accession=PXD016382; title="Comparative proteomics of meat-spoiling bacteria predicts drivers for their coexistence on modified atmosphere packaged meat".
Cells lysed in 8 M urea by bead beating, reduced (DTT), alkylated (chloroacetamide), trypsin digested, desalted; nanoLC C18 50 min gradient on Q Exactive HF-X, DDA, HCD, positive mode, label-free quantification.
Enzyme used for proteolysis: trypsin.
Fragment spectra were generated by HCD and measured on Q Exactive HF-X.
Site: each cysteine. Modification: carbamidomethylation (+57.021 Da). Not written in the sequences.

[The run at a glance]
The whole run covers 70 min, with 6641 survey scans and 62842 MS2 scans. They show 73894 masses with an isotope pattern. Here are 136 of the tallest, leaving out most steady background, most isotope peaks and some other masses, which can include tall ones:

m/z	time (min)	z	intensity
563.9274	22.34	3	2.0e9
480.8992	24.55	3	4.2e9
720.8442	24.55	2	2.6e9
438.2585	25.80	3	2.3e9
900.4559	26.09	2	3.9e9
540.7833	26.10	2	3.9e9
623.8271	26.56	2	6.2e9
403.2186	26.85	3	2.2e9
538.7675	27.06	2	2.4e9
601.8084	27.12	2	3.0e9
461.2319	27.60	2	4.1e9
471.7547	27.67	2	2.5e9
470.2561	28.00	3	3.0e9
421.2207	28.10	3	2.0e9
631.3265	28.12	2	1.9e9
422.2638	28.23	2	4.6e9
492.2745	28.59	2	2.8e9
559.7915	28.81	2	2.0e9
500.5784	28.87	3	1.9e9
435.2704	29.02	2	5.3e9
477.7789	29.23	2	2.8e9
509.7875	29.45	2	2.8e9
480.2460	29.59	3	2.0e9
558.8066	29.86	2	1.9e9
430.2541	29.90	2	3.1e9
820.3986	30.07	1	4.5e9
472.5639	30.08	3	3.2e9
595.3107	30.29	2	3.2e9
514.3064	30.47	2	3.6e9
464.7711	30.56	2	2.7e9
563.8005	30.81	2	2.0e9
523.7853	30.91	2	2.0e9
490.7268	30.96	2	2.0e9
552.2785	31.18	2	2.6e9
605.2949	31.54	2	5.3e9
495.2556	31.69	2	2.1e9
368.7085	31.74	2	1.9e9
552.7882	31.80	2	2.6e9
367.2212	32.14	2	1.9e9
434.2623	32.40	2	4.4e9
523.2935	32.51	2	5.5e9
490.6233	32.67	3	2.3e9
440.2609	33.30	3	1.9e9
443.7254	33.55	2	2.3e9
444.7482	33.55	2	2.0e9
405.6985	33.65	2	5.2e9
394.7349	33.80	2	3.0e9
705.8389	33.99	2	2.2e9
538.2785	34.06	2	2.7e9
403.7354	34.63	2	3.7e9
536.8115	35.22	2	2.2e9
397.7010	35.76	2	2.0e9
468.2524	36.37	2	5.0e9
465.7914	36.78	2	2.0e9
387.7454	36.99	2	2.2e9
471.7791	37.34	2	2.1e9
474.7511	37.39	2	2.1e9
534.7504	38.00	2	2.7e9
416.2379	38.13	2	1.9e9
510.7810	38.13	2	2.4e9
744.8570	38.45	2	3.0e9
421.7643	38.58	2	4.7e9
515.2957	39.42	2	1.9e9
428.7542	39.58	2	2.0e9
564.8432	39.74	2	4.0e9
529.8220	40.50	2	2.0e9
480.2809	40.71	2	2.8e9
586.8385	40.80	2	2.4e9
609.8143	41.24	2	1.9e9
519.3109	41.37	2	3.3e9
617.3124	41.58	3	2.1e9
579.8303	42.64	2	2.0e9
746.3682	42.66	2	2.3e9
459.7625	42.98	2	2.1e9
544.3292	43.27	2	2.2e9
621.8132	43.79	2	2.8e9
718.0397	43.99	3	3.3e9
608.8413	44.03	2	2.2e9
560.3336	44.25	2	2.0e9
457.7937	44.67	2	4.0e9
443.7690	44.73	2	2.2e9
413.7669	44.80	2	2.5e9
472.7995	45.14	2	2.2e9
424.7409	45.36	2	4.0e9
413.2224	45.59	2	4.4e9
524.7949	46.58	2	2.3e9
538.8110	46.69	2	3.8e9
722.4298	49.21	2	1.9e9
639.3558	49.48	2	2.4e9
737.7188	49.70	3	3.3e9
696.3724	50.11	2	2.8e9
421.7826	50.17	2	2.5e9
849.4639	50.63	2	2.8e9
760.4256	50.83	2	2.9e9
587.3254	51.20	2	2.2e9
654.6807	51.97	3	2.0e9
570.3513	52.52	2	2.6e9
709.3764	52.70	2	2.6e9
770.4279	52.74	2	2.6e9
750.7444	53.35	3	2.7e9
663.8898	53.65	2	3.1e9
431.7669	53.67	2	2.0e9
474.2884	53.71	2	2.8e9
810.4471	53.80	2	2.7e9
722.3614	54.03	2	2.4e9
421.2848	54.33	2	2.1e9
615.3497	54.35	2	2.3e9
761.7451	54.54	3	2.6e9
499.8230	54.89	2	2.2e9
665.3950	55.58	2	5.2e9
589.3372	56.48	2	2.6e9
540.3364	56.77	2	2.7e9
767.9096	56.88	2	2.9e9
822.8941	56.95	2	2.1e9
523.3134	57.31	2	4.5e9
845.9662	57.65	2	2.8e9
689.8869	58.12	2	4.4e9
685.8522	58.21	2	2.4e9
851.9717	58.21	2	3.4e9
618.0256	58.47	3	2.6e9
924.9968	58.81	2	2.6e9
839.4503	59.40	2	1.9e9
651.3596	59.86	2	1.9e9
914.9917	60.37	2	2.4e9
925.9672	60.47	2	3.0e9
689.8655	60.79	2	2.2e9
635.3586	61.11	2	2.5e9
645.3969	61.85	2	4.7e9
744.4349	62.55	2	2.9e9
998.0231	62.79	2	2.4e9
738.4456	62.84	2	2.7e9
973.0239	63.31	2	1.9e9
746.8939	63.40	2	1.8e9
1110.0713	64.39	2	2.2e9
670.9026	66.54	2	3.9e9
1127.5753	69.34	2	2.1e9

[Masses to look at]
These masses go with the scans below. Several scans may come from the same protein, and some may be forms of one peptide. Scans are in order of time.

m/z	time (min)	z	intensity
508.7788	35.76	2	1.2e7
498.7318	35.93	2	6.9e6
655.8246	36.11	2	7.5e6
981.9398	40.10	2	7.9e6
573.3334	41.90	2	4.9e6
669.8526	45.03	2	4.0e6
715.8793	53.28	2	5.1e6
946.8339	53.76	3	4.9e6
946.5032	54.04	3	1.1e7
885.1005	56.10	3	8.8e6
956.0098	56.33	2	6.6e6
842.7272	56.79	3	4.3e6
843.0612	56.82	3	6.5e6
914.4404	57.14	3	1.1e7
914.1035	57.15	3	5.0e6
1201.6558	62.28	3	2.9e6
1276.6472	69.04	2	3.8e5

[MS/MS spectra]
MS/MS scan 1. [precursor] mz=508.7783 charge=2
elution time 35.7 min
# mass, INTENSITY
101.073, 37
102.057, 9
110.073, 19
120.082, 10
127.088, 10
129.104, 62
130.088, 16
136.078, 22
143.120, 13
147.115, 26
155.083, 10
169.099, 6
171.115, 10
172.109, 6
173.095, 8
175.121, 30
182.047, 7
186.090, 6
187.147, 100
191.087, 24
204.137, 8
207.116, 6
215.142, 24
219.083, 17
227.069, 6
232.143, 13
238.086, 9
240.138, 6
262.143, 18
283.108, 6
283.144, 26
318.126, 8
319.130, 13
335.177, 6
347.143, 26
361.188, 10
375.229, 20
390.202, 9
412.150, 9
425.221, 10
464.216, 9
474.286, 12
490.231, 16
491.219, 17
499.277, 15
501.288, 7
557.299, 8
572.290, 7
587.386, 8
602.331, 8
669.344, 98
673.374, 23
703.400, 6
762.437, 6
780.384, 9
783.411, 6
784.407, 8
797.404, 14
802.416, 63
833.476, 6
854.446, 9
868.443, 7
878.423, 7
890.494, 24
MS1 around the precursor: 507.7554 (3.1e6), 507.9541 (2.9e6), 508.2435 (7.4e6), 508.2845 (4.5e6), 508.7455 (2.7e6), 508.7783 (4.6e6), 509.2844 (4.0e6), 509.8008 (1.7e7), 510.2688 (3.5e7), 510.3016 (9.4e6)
Best match: TIEAQIEGR 0.99
Fragment assignments: 187.147 (a2); 802.416 (y7); 101.073 (Q immonium); 175.121 (y1); 215.142 (b2); 673.374 (y6); 232.143 (y2); 361.188 (y3); 102.057 (E immonium); 784.407 (y7-H2O); 602.331 (y5)
Probably mixed in: M(ox)AQPFSYR/2 at m/z 508.24, with 219.083 (b2); 347.143 (b3); 425.221 (y3); 572.290 (y4); 669.344 (y5); 797.404 (y6); 868.443 (y7)

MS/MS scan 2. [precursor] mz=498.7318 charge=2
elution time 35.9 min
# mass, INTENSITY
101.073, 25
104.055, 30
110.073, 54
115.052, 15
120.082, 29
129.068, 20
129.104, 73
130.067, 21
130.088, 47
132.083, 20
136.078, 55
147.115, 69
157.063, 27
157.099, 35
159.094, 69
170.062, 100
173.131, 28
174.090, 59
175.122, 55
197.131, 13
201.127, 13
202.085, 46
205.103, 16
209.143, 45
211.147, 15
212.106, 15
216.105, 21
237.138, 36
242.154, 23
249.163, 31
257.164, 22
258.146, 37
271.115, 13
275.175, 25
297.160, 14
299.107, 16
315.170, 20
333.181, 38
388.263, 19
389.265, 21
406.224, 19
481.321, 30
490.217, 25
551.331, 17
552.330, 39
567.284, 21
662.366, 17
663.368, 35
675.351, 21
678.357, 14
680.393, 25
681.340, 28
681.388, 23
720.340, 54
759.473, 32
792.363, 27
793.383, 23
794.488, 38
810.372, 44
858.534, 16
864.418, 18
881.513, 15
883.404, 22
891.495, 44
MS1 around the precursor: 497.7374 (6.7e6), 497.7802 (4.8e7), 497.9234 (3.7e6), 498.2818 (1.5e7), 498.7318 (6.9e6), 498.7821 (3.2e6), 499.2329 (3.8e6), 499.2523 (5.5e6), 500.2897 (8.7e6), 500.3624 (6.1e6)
Best match: WENSFGEK 0.50
Fragment assignments: 147.115 (y1); 159.094 (W immonium); 130.088 (y1-NH3); 810.372 (y7); 333.181 (y3); 258.146 (y2-H2O); 120.082 (F immonium); 792.363 (y7-H2O); 490.217 (precursor-NH3 2+); 567.284 (y5); 315.170 (y3-H2O)

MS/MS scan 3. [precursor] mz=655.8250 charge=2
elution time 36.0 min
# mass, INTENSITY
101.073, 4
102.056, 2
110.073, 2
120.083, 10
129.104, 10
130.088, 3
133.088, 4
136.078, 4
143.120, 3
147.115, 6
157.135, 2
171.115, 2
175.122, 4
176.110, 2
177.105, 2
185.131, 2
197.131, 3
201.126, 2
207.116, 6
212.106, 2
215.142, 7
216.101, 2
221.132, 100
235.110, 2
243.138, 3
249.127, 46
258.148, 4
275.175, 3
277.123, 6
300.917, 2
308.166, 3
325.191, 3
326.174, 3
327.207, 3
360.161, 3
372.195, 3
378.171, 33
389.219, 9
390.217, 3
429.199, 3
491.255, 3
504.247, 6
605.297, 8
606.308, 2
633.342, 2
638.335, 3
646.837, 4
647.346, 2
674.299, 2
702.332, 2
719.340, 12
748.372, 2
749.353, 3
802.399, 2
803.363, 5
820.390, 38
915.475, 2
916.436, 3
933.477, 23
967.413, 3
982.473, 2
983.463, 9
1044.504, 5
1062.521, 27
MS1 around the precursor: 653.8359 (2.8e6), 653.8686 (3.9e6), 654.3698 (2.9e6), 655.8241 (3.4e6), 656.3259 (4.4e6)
Best match: TFEITNTDNQK 0.99
Fragment assignments: 221.132 (a2); 249.127 (b2); 820.390 (y7); 378.171 (b3); 1062.521 (y9); 933.477 (y8); 719.340 (y6); 120.083 (F immonium); 129.104 (y1-H2O); 389.219 (y3); 605.297 (y5); 215.142 (internal-IT); 277.123 (internal-FE); 147.115 (y1); 504.247 (y4); 1044.504 (y9-H2O); 803.363 (y7-NH3); 258.148 (y2-NH3); 101.073 (Q immonium); 197.131 (internal-IT-H2O); 491.255 (b4); 360.161 (b3-H2O); 275.175 (y2); 130.088 (y1-NH3); 372.195 (y3-NH3); 243.138 (internal-EI); 216.101 (internal-TN); 102.056 (E immonium)

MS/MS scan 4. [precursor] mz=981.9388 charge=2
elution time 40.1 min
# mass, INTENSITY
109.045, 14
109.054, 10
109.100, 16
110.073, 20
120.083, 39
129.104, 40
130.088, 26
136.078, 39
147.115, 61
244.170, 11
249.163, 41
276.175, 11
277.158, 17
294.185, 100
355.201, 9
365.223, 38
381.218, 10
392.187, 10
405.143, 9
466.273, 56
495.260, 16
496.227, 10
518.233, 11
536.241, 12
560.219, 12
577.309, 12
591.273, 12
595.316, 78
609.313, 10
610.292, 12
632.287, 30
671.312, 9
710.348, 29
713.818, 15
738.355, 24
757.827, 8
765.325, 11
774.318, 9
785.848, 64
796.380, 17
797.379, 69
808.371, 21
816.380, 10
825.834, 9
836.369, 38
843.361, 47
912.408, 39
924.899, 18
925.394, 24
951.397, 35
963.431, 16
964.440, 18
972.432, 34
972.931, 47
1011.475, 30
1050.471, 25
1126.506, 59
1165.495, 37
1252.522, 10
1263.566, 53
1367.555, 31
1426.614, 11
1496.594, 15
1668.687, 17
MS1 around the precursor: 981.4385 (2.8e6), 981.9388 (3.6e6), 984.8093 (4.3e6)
Best match: no peptide assigned

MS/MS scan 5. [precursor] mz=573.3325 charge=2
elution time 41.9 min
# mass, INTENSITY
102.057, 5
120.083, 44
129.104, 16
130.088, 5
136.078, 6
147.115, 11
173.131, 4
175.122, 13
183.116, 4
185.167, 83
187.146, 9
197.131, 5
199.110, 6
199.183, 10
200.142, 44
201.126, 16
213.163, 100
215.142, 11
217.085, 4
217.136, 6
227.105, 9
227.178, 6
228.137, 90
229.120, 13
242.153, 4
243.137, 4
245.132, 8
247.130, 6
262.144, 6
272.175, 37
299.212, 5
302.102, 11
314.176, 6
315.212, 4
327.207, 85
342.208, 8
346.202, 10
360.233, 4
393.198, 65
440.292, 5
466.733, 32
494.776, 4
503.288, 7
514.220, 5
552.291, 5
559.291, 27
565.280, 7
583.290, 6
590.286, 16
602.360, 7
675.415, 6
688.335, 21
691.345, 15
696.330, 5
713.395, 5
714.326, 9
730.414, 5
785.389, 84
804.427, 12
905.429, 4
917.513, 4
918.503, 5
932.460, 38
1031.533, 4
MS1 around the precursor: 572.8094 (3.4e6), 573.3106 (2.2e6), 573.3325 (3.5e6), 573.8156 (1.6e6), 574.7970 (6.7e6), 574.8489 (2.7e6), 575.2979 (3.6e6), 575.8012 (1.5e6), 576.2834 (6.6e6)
Best match: no confident match

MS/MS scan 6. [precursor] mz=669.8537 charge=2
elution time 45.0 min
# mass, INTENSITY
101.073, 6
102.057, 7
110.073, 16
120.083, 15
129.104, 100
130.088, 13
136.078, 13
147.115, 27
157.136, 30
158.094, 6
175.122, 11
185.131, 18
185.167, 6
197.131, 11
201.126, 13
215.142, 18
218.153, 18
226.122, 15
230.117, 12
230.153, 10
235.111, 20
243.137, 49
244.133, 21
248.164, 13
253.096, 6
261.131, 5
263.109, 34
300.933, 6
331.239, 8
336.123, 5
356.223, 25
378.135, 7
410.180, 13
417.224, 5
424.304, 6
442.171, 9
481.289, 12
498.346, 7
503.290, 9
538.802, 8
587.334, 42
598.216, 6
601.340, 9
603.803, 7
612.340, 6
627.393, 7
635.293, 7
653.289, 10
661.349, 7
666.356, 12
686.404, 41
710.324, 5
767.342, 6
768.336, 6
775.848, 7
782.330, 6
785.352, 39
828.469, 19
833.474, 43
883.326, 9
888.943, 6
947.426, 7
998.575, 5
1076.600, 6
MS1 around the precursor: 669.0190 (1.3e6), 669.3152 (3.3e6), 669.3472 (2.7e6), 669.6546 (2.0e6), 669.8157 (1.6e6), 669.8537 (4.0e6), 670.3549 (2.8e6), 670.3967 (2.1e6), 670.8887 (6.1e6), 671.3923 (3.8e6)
Best match: DFDKFVGLQNR 0.99
Fragment assignments: 833.474 (y7); 587.334 (y5); 686.404 (y6); 263.109 (b2); 235.111 (a2); 120.083 (F immonium); 481.289 (y8 2+); 175.122 (y1); 538.802 (y9 2+); 378.135 (b3); 635.293 (b5-H2O); 101.073 (Q immonium); 1076.600 (y9); 612.340 (y10 2+); 158.094 (y1-NH3); 417.224 (y3)

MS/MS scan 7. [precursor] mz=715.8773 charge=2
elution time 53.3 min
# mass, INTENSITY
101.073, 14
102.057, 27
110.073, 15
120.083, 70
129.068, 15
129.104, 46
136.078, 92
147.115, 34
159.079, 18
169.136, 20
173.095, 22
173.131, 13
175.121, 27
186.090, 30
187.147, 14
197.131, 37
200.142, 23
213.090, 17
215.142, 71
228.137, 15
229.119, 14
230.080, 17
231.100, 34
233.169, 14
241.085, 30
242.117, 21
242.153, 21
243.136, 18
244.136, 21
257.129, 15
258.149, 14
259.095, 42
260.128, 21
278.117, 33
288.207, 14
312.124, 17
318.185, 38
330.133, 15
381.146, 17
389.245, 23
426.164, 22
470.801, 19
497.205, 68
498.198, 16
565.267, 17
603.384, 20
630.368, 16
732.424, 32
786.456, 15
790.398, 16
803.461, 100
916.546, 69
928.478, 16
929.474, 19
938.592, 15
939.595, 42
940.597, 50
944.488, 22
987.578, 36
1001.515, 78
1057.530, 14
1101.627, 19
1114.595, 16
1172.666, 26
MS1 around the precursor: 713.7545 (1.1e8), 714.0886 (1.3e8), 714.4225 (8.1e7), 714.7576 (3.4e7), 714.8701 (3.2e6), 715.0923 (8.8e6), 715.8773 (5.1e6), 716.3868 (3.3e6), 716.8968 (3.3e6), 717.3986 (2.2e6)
Best match: EEANALAETLLEK 0.90
Fragment assignments: 803.461 (y7); 916.546 (y8); 497.205 (b5-H2O); 129.104 (y1-H2O); 259.095 (b2); 987.578 (y9); 147.115 (y1); 231.100 (a2); 732.424 (y6); 241.085 (b2-H2O); 102.057 (a1); 1172.666 (y11); 389.245 (y3); 426.164 (b4-H2O); 603.384 (y5); 1101.627 (y10); 312.124 (b3-H2O); 257.129 (internal-ANA); 330.133 (b3); 258.149 (y2-H2O)

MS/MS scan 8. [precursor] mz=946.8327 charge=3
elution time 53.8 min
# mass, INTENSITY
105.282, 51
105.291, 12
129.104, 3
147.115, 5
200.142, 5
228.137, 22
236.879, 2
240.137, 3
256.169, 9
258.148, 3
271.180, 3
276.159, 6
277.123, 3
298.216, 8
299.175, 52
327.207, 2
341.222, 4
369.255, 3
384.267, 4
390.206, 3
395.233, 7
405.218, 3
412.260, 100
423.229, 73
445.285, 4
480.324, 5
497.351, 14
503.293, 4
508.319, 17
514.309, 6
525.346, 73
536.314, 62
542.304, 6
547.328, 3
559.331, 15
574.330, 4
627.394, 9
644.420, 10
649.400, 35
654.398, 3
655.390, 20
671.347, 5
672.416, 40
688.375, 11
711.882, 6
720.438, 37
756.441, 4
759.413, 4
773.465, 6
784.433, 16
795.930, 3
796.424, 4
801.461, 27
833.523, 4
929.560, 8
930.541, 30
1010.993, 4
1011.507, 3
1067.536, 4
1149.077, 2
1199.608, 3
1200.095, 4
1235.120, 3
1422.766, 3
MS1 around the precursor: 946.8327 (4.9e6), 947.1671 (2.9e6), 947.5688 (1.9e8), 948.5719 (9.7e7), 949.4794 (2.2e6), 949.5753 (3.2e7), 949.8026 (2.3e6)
Best match: AALLATYLNNAQTNFQSEKPDGTTIR with an M+1 precursor 0.85
Fragment assignments: 256.169 (b3); 759.413 (y7); 1010.993 (y18 2+); 1067.536 (y19 2+); 547.328 (y5); 1235.120 (y22 2+); 1199.608 (y21 2+); 271.180 (y2-NH3); 369.255 (b4); 1149.077 (y20 2+)

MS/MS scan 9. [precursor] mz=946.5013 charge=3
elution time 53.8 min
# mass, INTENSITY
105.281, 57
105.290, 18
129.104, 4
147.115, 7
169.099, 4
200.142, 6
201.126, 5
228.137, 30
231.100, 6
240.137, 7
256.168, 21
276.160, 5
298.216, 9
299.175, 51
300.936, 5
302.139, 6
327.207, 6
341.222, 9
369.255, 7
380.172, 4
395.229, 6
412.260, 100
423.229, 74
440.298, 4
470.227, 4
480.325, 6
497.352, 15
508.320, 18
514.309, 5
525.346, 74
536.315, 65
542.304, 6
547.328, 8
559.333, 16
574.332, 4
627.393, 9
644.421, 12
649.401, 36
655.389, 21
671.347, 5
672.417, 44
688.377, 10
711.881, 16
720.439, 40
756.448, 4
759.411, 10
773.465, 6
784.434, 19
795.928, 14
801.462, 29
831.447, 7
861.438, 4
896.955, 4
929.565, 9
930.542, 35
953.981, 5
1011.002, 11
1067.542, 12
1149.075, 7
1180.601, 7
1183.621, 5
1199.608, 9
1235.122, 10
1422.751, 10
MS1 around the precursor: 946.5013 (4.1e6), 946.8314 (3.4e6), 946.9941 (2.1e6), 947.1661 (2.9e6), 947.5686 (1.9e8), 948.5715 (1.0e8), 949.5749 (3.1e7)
Best match: AALLATYLNNAQTNFQSEKPDGTTIR 0.90
Fragment assignments: 256.168 (b3); 1067.542 (y19 2+); 1011.002 (y18 2+); 759.411 (y7); 1235.122 (y22 2+); 1199.608 (y21 2+); 547.328 (y5); 1149.075 (y20 2+); 369.255 (b4); 953.981 (y17 2+); 896.955 (y16 2+); 861.438 (y15 2+); 440.298 (b5)

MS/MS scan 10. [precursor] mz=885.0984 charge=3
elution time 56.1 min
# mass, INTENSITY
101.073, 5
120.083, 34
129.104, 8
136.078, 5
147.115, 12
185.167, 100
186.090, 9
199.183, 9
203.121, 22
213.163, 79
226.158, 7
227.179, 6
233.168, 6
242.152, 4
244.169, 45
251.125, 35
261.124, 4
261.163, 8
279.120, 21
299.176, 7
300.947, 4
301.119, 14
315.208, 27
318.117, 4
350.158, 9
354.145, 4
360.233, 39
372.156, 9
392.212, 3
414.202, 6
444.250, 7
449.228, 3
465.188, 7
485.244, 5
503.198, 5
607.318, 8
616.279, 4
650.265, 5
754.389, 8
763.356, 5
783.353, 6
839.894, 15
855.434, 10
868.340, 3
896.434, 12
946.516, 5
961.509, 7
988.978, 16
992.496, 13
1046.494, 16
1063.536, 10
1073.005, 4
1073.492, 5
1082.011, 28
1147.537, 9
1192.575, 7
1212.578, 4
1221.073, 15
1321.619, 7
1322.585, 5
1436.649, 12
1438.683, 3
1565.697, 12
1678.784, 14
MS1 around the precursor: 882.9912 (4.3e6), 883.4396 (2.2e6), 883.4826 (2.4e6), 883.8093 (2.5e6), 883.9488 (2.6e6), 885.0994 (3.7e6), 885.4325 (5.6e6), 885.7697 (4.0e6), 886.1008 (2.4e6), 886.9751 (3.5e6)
Best match: VIFMADGQILEDEEAHTFYEAPK 0.99
Fragment assignments: 185.167 (a2); 213.163 (b2); 244.169 (y2); 360.233 (b3); 251.125 (internal-FM-CO); 120.083 (F immonium); 1082.011 (y19 2+); 315.208 (y3); 279.120 (internal-FM); 1046.494 (y18 2+); 988.978 (y17 2+); 839.894 (y14 2+); 1221.073 (y21 2+); 301.119 (internal-DGQ); 1678.784 (y14); 992.496 (y8); 1565.697 (y13); 1436.649 (y12); 896.434 (y15 2+); 147.115 (y1); 1063.536 (y9); 855.434 (y7); 199.183 (internal-IL-CO); 350.158 (internal-FMA); 1147.537 (y20 2+); 372.156 (internal-ADGQ); 186.090 (internal-GQ); 129.104 (y1-H2O); 261.163 (internal-IF); 607.318 (y5); 754.389 (y6); 465.188 (internal-FMAD); 299.176 (internal-GQI); 226.158 (y2-H2O); 1192.575 (y10); 444.250 (y4); 1321.619 (y11); 233.168 (internal-IF-CO); 414.202 (internal-DGQI); 783.353 (y13 2+); 227.179 (internal-IL); 136.078 (Y immonium); 101.073 (Q immonium); 1073.492 (y19-NH3 2+); 1073.005 (y19-H2O 2+); 318.117 (internal-MAD); 242.152 (internal-QI)

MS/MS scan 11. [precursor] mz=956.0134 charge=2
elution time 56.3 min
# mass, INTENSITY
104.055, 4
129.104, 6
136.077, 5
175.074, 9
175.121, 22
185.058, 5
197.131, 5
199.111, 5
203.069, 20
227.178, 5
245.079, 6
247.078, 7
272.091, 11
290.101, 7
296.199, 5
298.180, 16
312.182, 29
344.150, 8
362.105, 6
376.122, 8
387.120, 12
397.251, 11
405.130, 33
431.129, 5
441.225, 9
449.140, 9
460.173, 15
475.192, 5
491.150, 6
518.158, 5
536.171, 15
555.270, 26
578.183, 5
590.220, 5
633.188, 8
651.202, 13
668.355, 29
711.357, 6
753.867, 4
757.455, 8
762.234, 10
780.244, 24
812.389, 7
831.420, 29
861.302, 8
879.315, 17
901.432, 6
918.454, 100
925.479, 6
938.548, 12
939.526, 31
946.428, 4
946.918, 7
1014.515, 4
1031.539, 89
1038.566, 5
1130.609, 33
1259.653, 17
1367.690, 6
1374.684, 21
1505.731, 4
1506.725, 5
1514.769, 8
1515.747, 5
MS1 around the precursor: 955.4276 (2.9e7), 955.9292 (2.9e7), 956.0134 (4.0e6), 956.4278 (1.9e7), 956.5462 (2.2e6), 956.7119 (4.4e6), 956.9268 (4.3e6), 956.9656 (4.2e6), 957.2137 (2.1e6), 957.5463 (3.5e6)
Best match: TPVVFNSQLLTFNESSK 0.90
Fragment assignments: 298.180 (b3); 397.251 (b4); 1514.769 (y13); 812.389 (y7); 925.479 (y8); 129.104 (y1-H2O); 1367.690 (y12); 199.111 (b2); 1038.566 (y9)

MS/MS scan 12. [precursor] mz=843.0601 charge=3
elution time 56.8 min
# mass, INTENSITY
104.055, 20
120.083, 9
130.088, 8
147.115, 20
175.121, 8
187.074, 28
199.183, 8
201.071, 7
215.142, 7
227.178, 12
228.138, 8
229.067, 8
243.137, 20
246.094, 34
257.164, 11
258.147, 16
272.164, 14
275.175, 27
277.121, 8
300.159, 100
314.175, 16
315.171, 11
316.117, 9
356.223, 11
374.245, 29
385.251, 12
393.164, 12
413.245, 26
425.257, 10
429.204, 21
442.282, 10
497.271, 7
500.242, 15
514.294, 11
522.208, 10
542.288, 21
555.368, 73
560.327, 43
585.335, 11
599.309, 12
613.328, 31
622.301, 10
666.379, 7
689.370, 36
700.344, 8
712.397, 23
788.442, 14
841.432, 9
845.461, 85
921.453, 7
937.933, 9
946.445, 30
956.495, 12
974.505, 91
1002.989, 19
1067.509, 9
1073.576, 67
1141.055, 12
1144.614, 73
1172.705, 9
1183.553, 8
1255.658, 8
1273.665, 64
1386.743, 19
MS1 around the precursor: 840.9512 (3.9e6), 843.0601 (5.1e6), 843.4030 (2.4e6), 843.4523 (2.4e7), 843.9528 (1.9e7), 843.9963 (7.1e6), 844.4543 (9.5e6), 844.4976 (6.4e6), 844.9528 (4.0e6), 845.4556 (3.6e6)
Best match: MNFEIGTLGNHEFDEGLGEFNR with an M+1 precursor 0.90
Fragment assignments: 246.094 (b2); 946.445 (y17 2+); 104.055 (M immonium); 1002.989 (y18 2+); 393.164 (b3); 622.301 (y5); 522.208 (b4); 937.933 (y17-NH3 2+); 120.083 (F immonium); 1067.509 (y19 2+); 175.121 (y1); 1183.553 (y10); 229.067 (b2-NH3); 921.453 (y8)

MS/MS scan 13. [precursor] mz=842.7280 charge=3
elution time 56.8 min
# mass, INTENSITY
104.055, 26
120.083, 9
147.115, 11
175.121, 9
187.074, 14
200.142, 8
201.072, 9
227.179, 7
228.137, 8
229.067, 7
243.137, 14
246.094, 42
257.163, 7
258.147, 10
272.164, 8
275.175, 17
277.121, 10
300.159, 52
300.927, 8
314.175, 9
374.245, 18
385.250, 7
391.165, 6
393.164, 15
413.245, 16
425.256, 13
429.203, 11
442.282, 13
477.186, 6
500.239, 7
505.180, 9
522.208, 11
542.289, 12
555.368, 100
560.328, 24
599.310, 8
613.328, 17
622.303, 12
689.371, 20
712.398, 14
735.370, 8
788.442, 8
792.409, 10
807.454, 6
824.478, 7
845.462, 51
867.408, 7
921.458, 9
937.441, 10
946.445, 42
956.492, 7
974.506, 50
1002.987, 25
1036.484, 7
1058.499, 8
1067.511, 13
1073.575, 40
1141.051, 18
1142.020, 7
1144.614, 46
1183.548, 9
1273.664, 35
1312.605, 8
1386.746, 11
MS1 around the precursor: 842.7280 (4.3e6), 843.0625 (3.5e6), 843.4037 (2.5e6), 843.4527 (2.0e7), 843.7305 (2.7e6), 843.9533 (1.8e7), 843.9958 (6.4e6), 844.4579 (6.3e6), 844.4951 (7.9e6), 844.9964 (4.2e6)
Best match: MNFEIGTLGNHEFDEGLGEFNR 0.99
Fragment assignments: 246.094 (b2); 946.445 (y17 2+); 104.055 (M immonium); 1002.987 (y18 2+); 1141.051 (y20 2+); 393.164 (b3); 1067.511 (y19 2+); 622.303 (y5); 522.208 (b4); 792.409 (y7); 937.441 (y17-H2O 2+); 921.458 (y8); 120.083 (F immonium); 1183.548 (y10); 175.121 (y1); 505.180 (b4-NH3); 1058.499 (y19-H2O 2+); 272.164 (internal-IGT); 228.137 (internal-GLG); 1312.605 (y11); 867.408 (y15 2+); 229.067 (b2-NH3); 385.250 (internal-IGTL); 1036.484 (y9); 391.165 (internal-NFE)
Probably mixed in: GEILEAVEGVEWVQK/2 at m/z 843.45, with 147.115 (y1); 187.074 (b2); 275.175 (y2); 300.159 (b3); 374.245 (y3); 413.245 (b4); 542.289 (b5); 560.328 (y4); 613.328 (b6); 689.371 (y5); 712.398 (b7); 788.442 (y6); 845.462 (y7); 974.506 (y8); 1073.575 (y9); 1144.614 (y10); 1273.664 (y11); 1386.746 (y12)

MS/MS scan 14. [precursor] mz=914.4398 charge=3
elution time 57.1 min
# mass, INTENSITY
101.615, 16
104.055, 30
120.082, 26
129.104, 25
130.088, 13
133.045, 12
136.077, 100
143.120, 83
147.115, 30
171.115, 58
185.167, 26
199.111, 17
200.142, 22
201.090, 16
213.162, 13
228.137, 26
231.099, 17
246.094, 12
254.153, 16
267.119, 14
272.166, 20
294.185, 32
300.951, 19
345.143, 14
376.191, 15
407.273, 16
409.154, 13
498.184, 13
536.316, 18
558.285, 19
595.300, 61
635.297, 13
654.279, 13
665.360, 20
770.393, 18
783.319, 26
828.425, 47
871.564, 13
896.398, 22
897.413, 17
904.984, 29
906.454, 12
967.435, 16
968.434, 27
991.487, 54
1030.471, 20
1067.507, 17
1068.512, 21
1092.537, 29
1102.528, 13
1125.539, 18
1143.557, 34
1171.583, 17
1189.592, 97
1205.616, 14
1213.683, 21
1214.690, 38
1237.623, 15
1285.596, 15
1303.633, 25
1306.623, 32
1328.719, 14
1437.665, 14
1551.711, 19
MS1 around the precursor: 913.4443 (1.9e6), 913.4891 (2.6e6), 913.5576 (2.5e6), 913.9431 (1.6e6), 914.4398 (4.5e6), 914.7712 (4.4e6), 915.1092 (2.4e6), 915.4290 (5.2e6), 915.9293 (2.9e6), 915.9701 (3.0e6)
Best match: GITENYAGHSIYMNPTYYEEIFK with an M+1 precursor 0.99
Fragment assignments: 136.077 (Y immonium); 1189.592 (y9); 143.120 (a2); 595.300 (y9 2+); 171.115 (b2); 991.487 (y7); 828.425 (y6); 1143.557 (b11); 294.185 (y2); 1306.623 (b12); 104.055 (M immonium); 147.115 (y1); 1092.537 (y8); 120.082 (F immonium); 1303.633 (y10); 129.104 (y1-H2O); 1030.471 (b10); 665.360 (y5); 272.166 (b3); 1551.711 (b14); 536.316 (y4); 1125.539 (b11-H2O); 199.111 (internal-PT); 231.099 (internal-TE); 1171.583 (y9-H2O); 407.273 (y3); 254.153 (b3-H2O); 1285.596 (y21 2+); 345.143 (internal-TEN); 1437.665 (b13); 130.088 (y1-NH3); 246.094 (internal-MN)

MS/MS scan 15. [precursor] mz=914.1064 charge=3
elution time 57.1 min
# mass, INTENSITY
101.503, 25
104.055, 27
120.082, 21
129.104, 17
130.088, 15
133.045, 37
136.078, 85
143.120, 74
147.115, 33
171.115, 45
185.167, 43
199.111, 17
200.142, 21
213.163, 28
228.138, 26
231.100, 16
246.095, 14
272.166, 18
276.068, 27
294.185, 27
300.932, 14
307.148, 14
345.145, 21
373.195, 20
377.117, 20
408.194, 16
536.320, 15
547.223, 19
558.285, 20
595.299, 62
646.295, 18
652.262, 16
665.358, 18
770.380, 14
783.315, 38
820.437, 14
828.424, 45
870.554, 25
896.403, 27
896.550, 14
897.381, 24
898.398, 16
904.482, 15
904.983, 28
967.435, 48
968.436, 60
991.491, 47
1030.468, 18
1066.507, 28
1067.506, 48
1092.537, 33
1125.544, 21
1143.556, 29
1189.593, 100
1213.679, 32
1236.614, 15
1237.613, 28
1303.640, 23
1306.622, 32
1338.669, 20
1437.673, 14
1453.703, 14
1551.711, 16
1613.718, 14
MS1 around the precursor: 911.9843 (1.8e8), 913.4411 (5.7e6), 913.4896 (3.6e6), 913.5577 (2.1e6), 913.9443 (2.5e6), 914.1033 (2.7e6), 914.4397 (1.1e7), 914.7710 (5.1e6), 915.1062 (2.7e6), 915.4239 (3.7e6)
Best match: GITENYAGHSIYMNPTYYEEIFK 0.99
Fragment assignments: 1189.593 (y9); 136.078 (Y immonium); 143.120 (a2); 595.299 (y9 2+); 991.491 (y7); 828.424 (y6); 171.115 (b2); 1092.537 (y8); 147.115 (y1); 1306.622 (b12); 1143.556 (b11); 104.055 (M immonium); 294.185 (y2); 1303.640 (y10); 120.082 (F immonium); 345.145 (internal-TEN); 1125.544 (b11-H2O); 272.166 (b3); 665.358 (y5); 1030.468 (b10); 199.111 (internal-PT); 129.104 (y1-H2O); 1551.711 (b14); 231.100 (internal-TE); 130.088 (y1-NH3); 536.320 (y4); 1437.673 (b13); 246.095 (internal-MN)

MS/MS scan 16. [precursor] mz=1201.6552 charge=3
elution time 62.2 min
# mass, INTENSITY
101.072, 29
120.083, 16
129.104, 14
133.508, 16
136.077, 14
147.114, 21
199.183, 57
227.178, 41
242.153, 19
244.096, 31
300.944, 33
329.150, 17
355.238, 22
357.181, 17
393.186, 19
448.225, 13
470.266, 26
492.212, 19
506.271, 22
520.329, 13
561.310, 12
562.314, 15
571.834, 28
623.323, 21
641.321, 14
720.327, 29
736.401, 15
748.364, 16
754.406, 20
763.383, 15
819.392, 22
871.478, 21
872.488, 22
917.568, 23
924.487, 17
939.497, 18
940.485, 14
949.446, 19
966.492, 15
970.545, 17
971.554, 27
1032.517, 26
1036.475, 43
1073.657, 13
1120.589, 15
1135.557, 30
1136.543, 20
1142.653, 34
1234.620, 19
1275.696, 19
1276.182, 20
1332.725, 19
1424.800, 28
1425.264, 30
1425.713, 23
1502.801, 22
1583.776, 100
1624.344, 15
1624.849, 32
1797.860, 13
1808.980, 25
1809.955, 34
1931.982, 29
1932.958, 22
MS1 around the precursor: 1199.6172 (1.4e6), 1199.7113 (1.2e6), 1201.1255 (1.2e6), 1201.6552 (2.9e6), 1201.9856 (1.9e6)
Best match: ILQDQGVNAIVVLAHVPAVSTNQVVSGEAADIMDK with an M+1 precursor 0.60; ILQDQGVNAIVVLAHVPAVSTN(deam)QVVSGEAADIMDK 0.15; ILQDQGVN(deam)AIVVLAHVPAVSTNQVVSGEAADIMDK 0.10
The extra dalton could be deamidation or an isotope peak.
Fragment assignments for the leading candidate: 199.183 (a2); 1036.475 (y10); 227.178 (b2); 1624.849 (y32 2+ 13C); 1135.557 (y11); 1931.982 (y19); 101.072 (Q immonium); 470.266 (b4); 355.238 (b3); 506.271 (y4); 1502.801 (y30 2+); 147.114 (y1); 754.406 (b7); 393.186 (y3); 949.446 (y9); 1234.620 (y12); 1275.696 (y25 2+); 939.497 (b9); 329.150 (internal-GEAA); 357.181 (internal-LQD); 763.383 (y7); 966.492 (y19 2+); 1624.344 (y32 2+); 736.401 (b7-H2O); 129.104 (y1-H2O)

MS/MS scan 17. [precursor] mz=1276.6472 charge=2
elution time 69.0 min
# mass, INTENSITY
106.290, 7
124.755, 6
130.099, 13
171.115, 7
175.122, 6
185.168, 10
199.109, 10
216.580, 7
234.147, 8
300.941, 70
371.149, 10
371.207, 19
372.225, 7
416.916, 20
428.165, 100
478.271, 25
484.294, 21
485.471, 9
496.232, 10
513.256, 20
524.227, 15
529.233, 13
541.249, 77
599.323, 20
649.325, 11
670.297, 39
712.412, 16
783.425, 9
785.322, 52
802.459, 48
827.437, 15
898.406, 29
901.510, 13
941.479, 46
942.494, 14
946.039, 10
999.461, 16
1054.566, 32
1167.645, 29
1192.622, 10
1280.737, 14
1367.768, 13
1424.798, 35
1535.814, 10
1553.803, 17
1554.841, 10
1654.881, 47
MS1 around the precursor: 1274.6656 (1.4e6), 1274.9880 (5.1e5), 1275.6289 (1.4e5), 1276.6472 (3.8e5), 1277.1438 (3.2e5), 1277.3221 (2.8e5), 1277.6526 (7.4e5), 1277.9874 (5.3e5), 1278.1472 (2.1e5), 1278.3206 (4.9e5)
Best match: CIN(-nh3)GLEDITEGSLLINDIDLHSK 0.70
Fragment assignments: 428.165 (b4); 541.249 (b5); 785.322 (b7); 1654.881 (y15); 941.479 (y8); 670.297 (b6); 1424.798 (y13); 1054.566 (y9); 898.406 (b8); 1167.645 (y10); 484.294 (y4); 599.323 (y5); 513.256 (a5); 371.207 (y3); 712.412 (y6); 999.461 (b9); 524.227 (b5-NH3); 827.437 (y7); 1280.737 (y11); 1367.768 (y12); 1535.814 (y14-H2O); 234.147 (y2); 171.115 (internal-GL)

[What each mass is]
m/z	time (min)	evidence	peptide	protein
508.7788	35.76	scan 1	TIEAQIEGR	Bifunctional metallophosphatase/5'-nucleotidase (A0AAW9JWC3)
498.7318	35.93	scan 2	WENSFGEK (uncertain)	FtsX-like permease family protein (A0AAW9K4I5), if the peptide is right
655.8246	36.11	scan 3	TFEITNTDNQK	FtsX-like permease family protein (A0AAW9K4I5)
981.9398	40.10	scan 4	unassigned	-
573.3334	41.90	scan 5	unassigned	-
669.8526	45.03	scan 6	DFDKFVGLQNR	FtsX-like permease family protein (A0AAW9K4I5)
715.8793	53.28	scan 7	EEANALAETLLEK	Amino acid ABC transporter ATP-binding protein (A0AAW9JR61)
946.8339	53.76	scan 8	AALLATYLNNAQTNFQSEKPDGTTIR with an M+1 precursor	Bifunctional metallophosphatase/5'-nucleotidase (A0AAW9JWC3)
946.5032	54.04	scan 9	AALLATYLNNAQTNFQSEKPDGTTIR	Bifunctional metallophosphatase/5'-nucleotidase (A0AAW9JWC3)
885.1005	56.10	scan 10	VIFMADGQILEDEEAHTFYEAPK	Amino acid ABC transporter ATP-binding protein (A0AAW9JR61)
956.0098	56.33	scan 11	TPVVFNSQLLTFNESSK	FtsX-like permease family protein (A0AAW9K4I5)
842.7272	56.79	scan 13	MNFEIGTLGNHEFDEGLGEFNR	Bifunctional metallophosphatase/5'-nucleotidase (A0AAW9JWC3)
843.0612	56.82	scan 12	MNFEIGTLGNHEFDEGLGEFNR with an M+1 precursor	Bifunctional metallophosphatase/5'-nucleotidase (A0AAW9JWC3)
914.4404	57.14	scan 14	GITENYAGHSIYMNPTYYEEIFK with an M+1 precursor	FtsX-like permease family protein (A0AAW9K4I5)
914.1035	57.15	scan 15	GITENYAGHSIYMNPTYYEEIFK	FtsX-like permease family protein (A0AAW9K4I5)
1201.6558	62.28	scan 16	ILQDQGVNAIVVLAHVPAVSTNQVVSGEAADIMDK with an M+1 precursor (uncertain)	Bifunctional metallophosphatase/5'-nucleotidase (A0AAW9JWC3)
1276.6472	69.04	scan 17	CIN(-nh3)GLEDITEGSLLINDIDLHSK (uncertain)	Amino acid ABC transporter ATP-binding protein (A0AAW9JR61), if the peptide is right

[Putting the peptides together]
- Scans 1, 8, 9, 12, 13 and 16: 4 peptides of Bifunctional metallophosphatase/5'-nucleotidase (RAK27_13095, A0AAW9JWC3). These scans cover residues 144-169, 198-219, 317-351 and 637-645 of its 823 residues.
- Scans 3, 6, 11, 14 and 15: 4 peptides of FtsX-like permease family protein (RAK27_01070, A0AAW9K4I5). These scans cover residues 838-848, 878-888 and 895-934 of its 1101 residues. Scan 2 may belong here too.
- Scans 7 and 10: 2 peptides of Amino acid ABC transporter ATP-binding protein (RAK27_00095, A0AAW9JR61). These scans cover residues 111-123 and 206-228 of its 242 residues. Scan 17 may belong here too.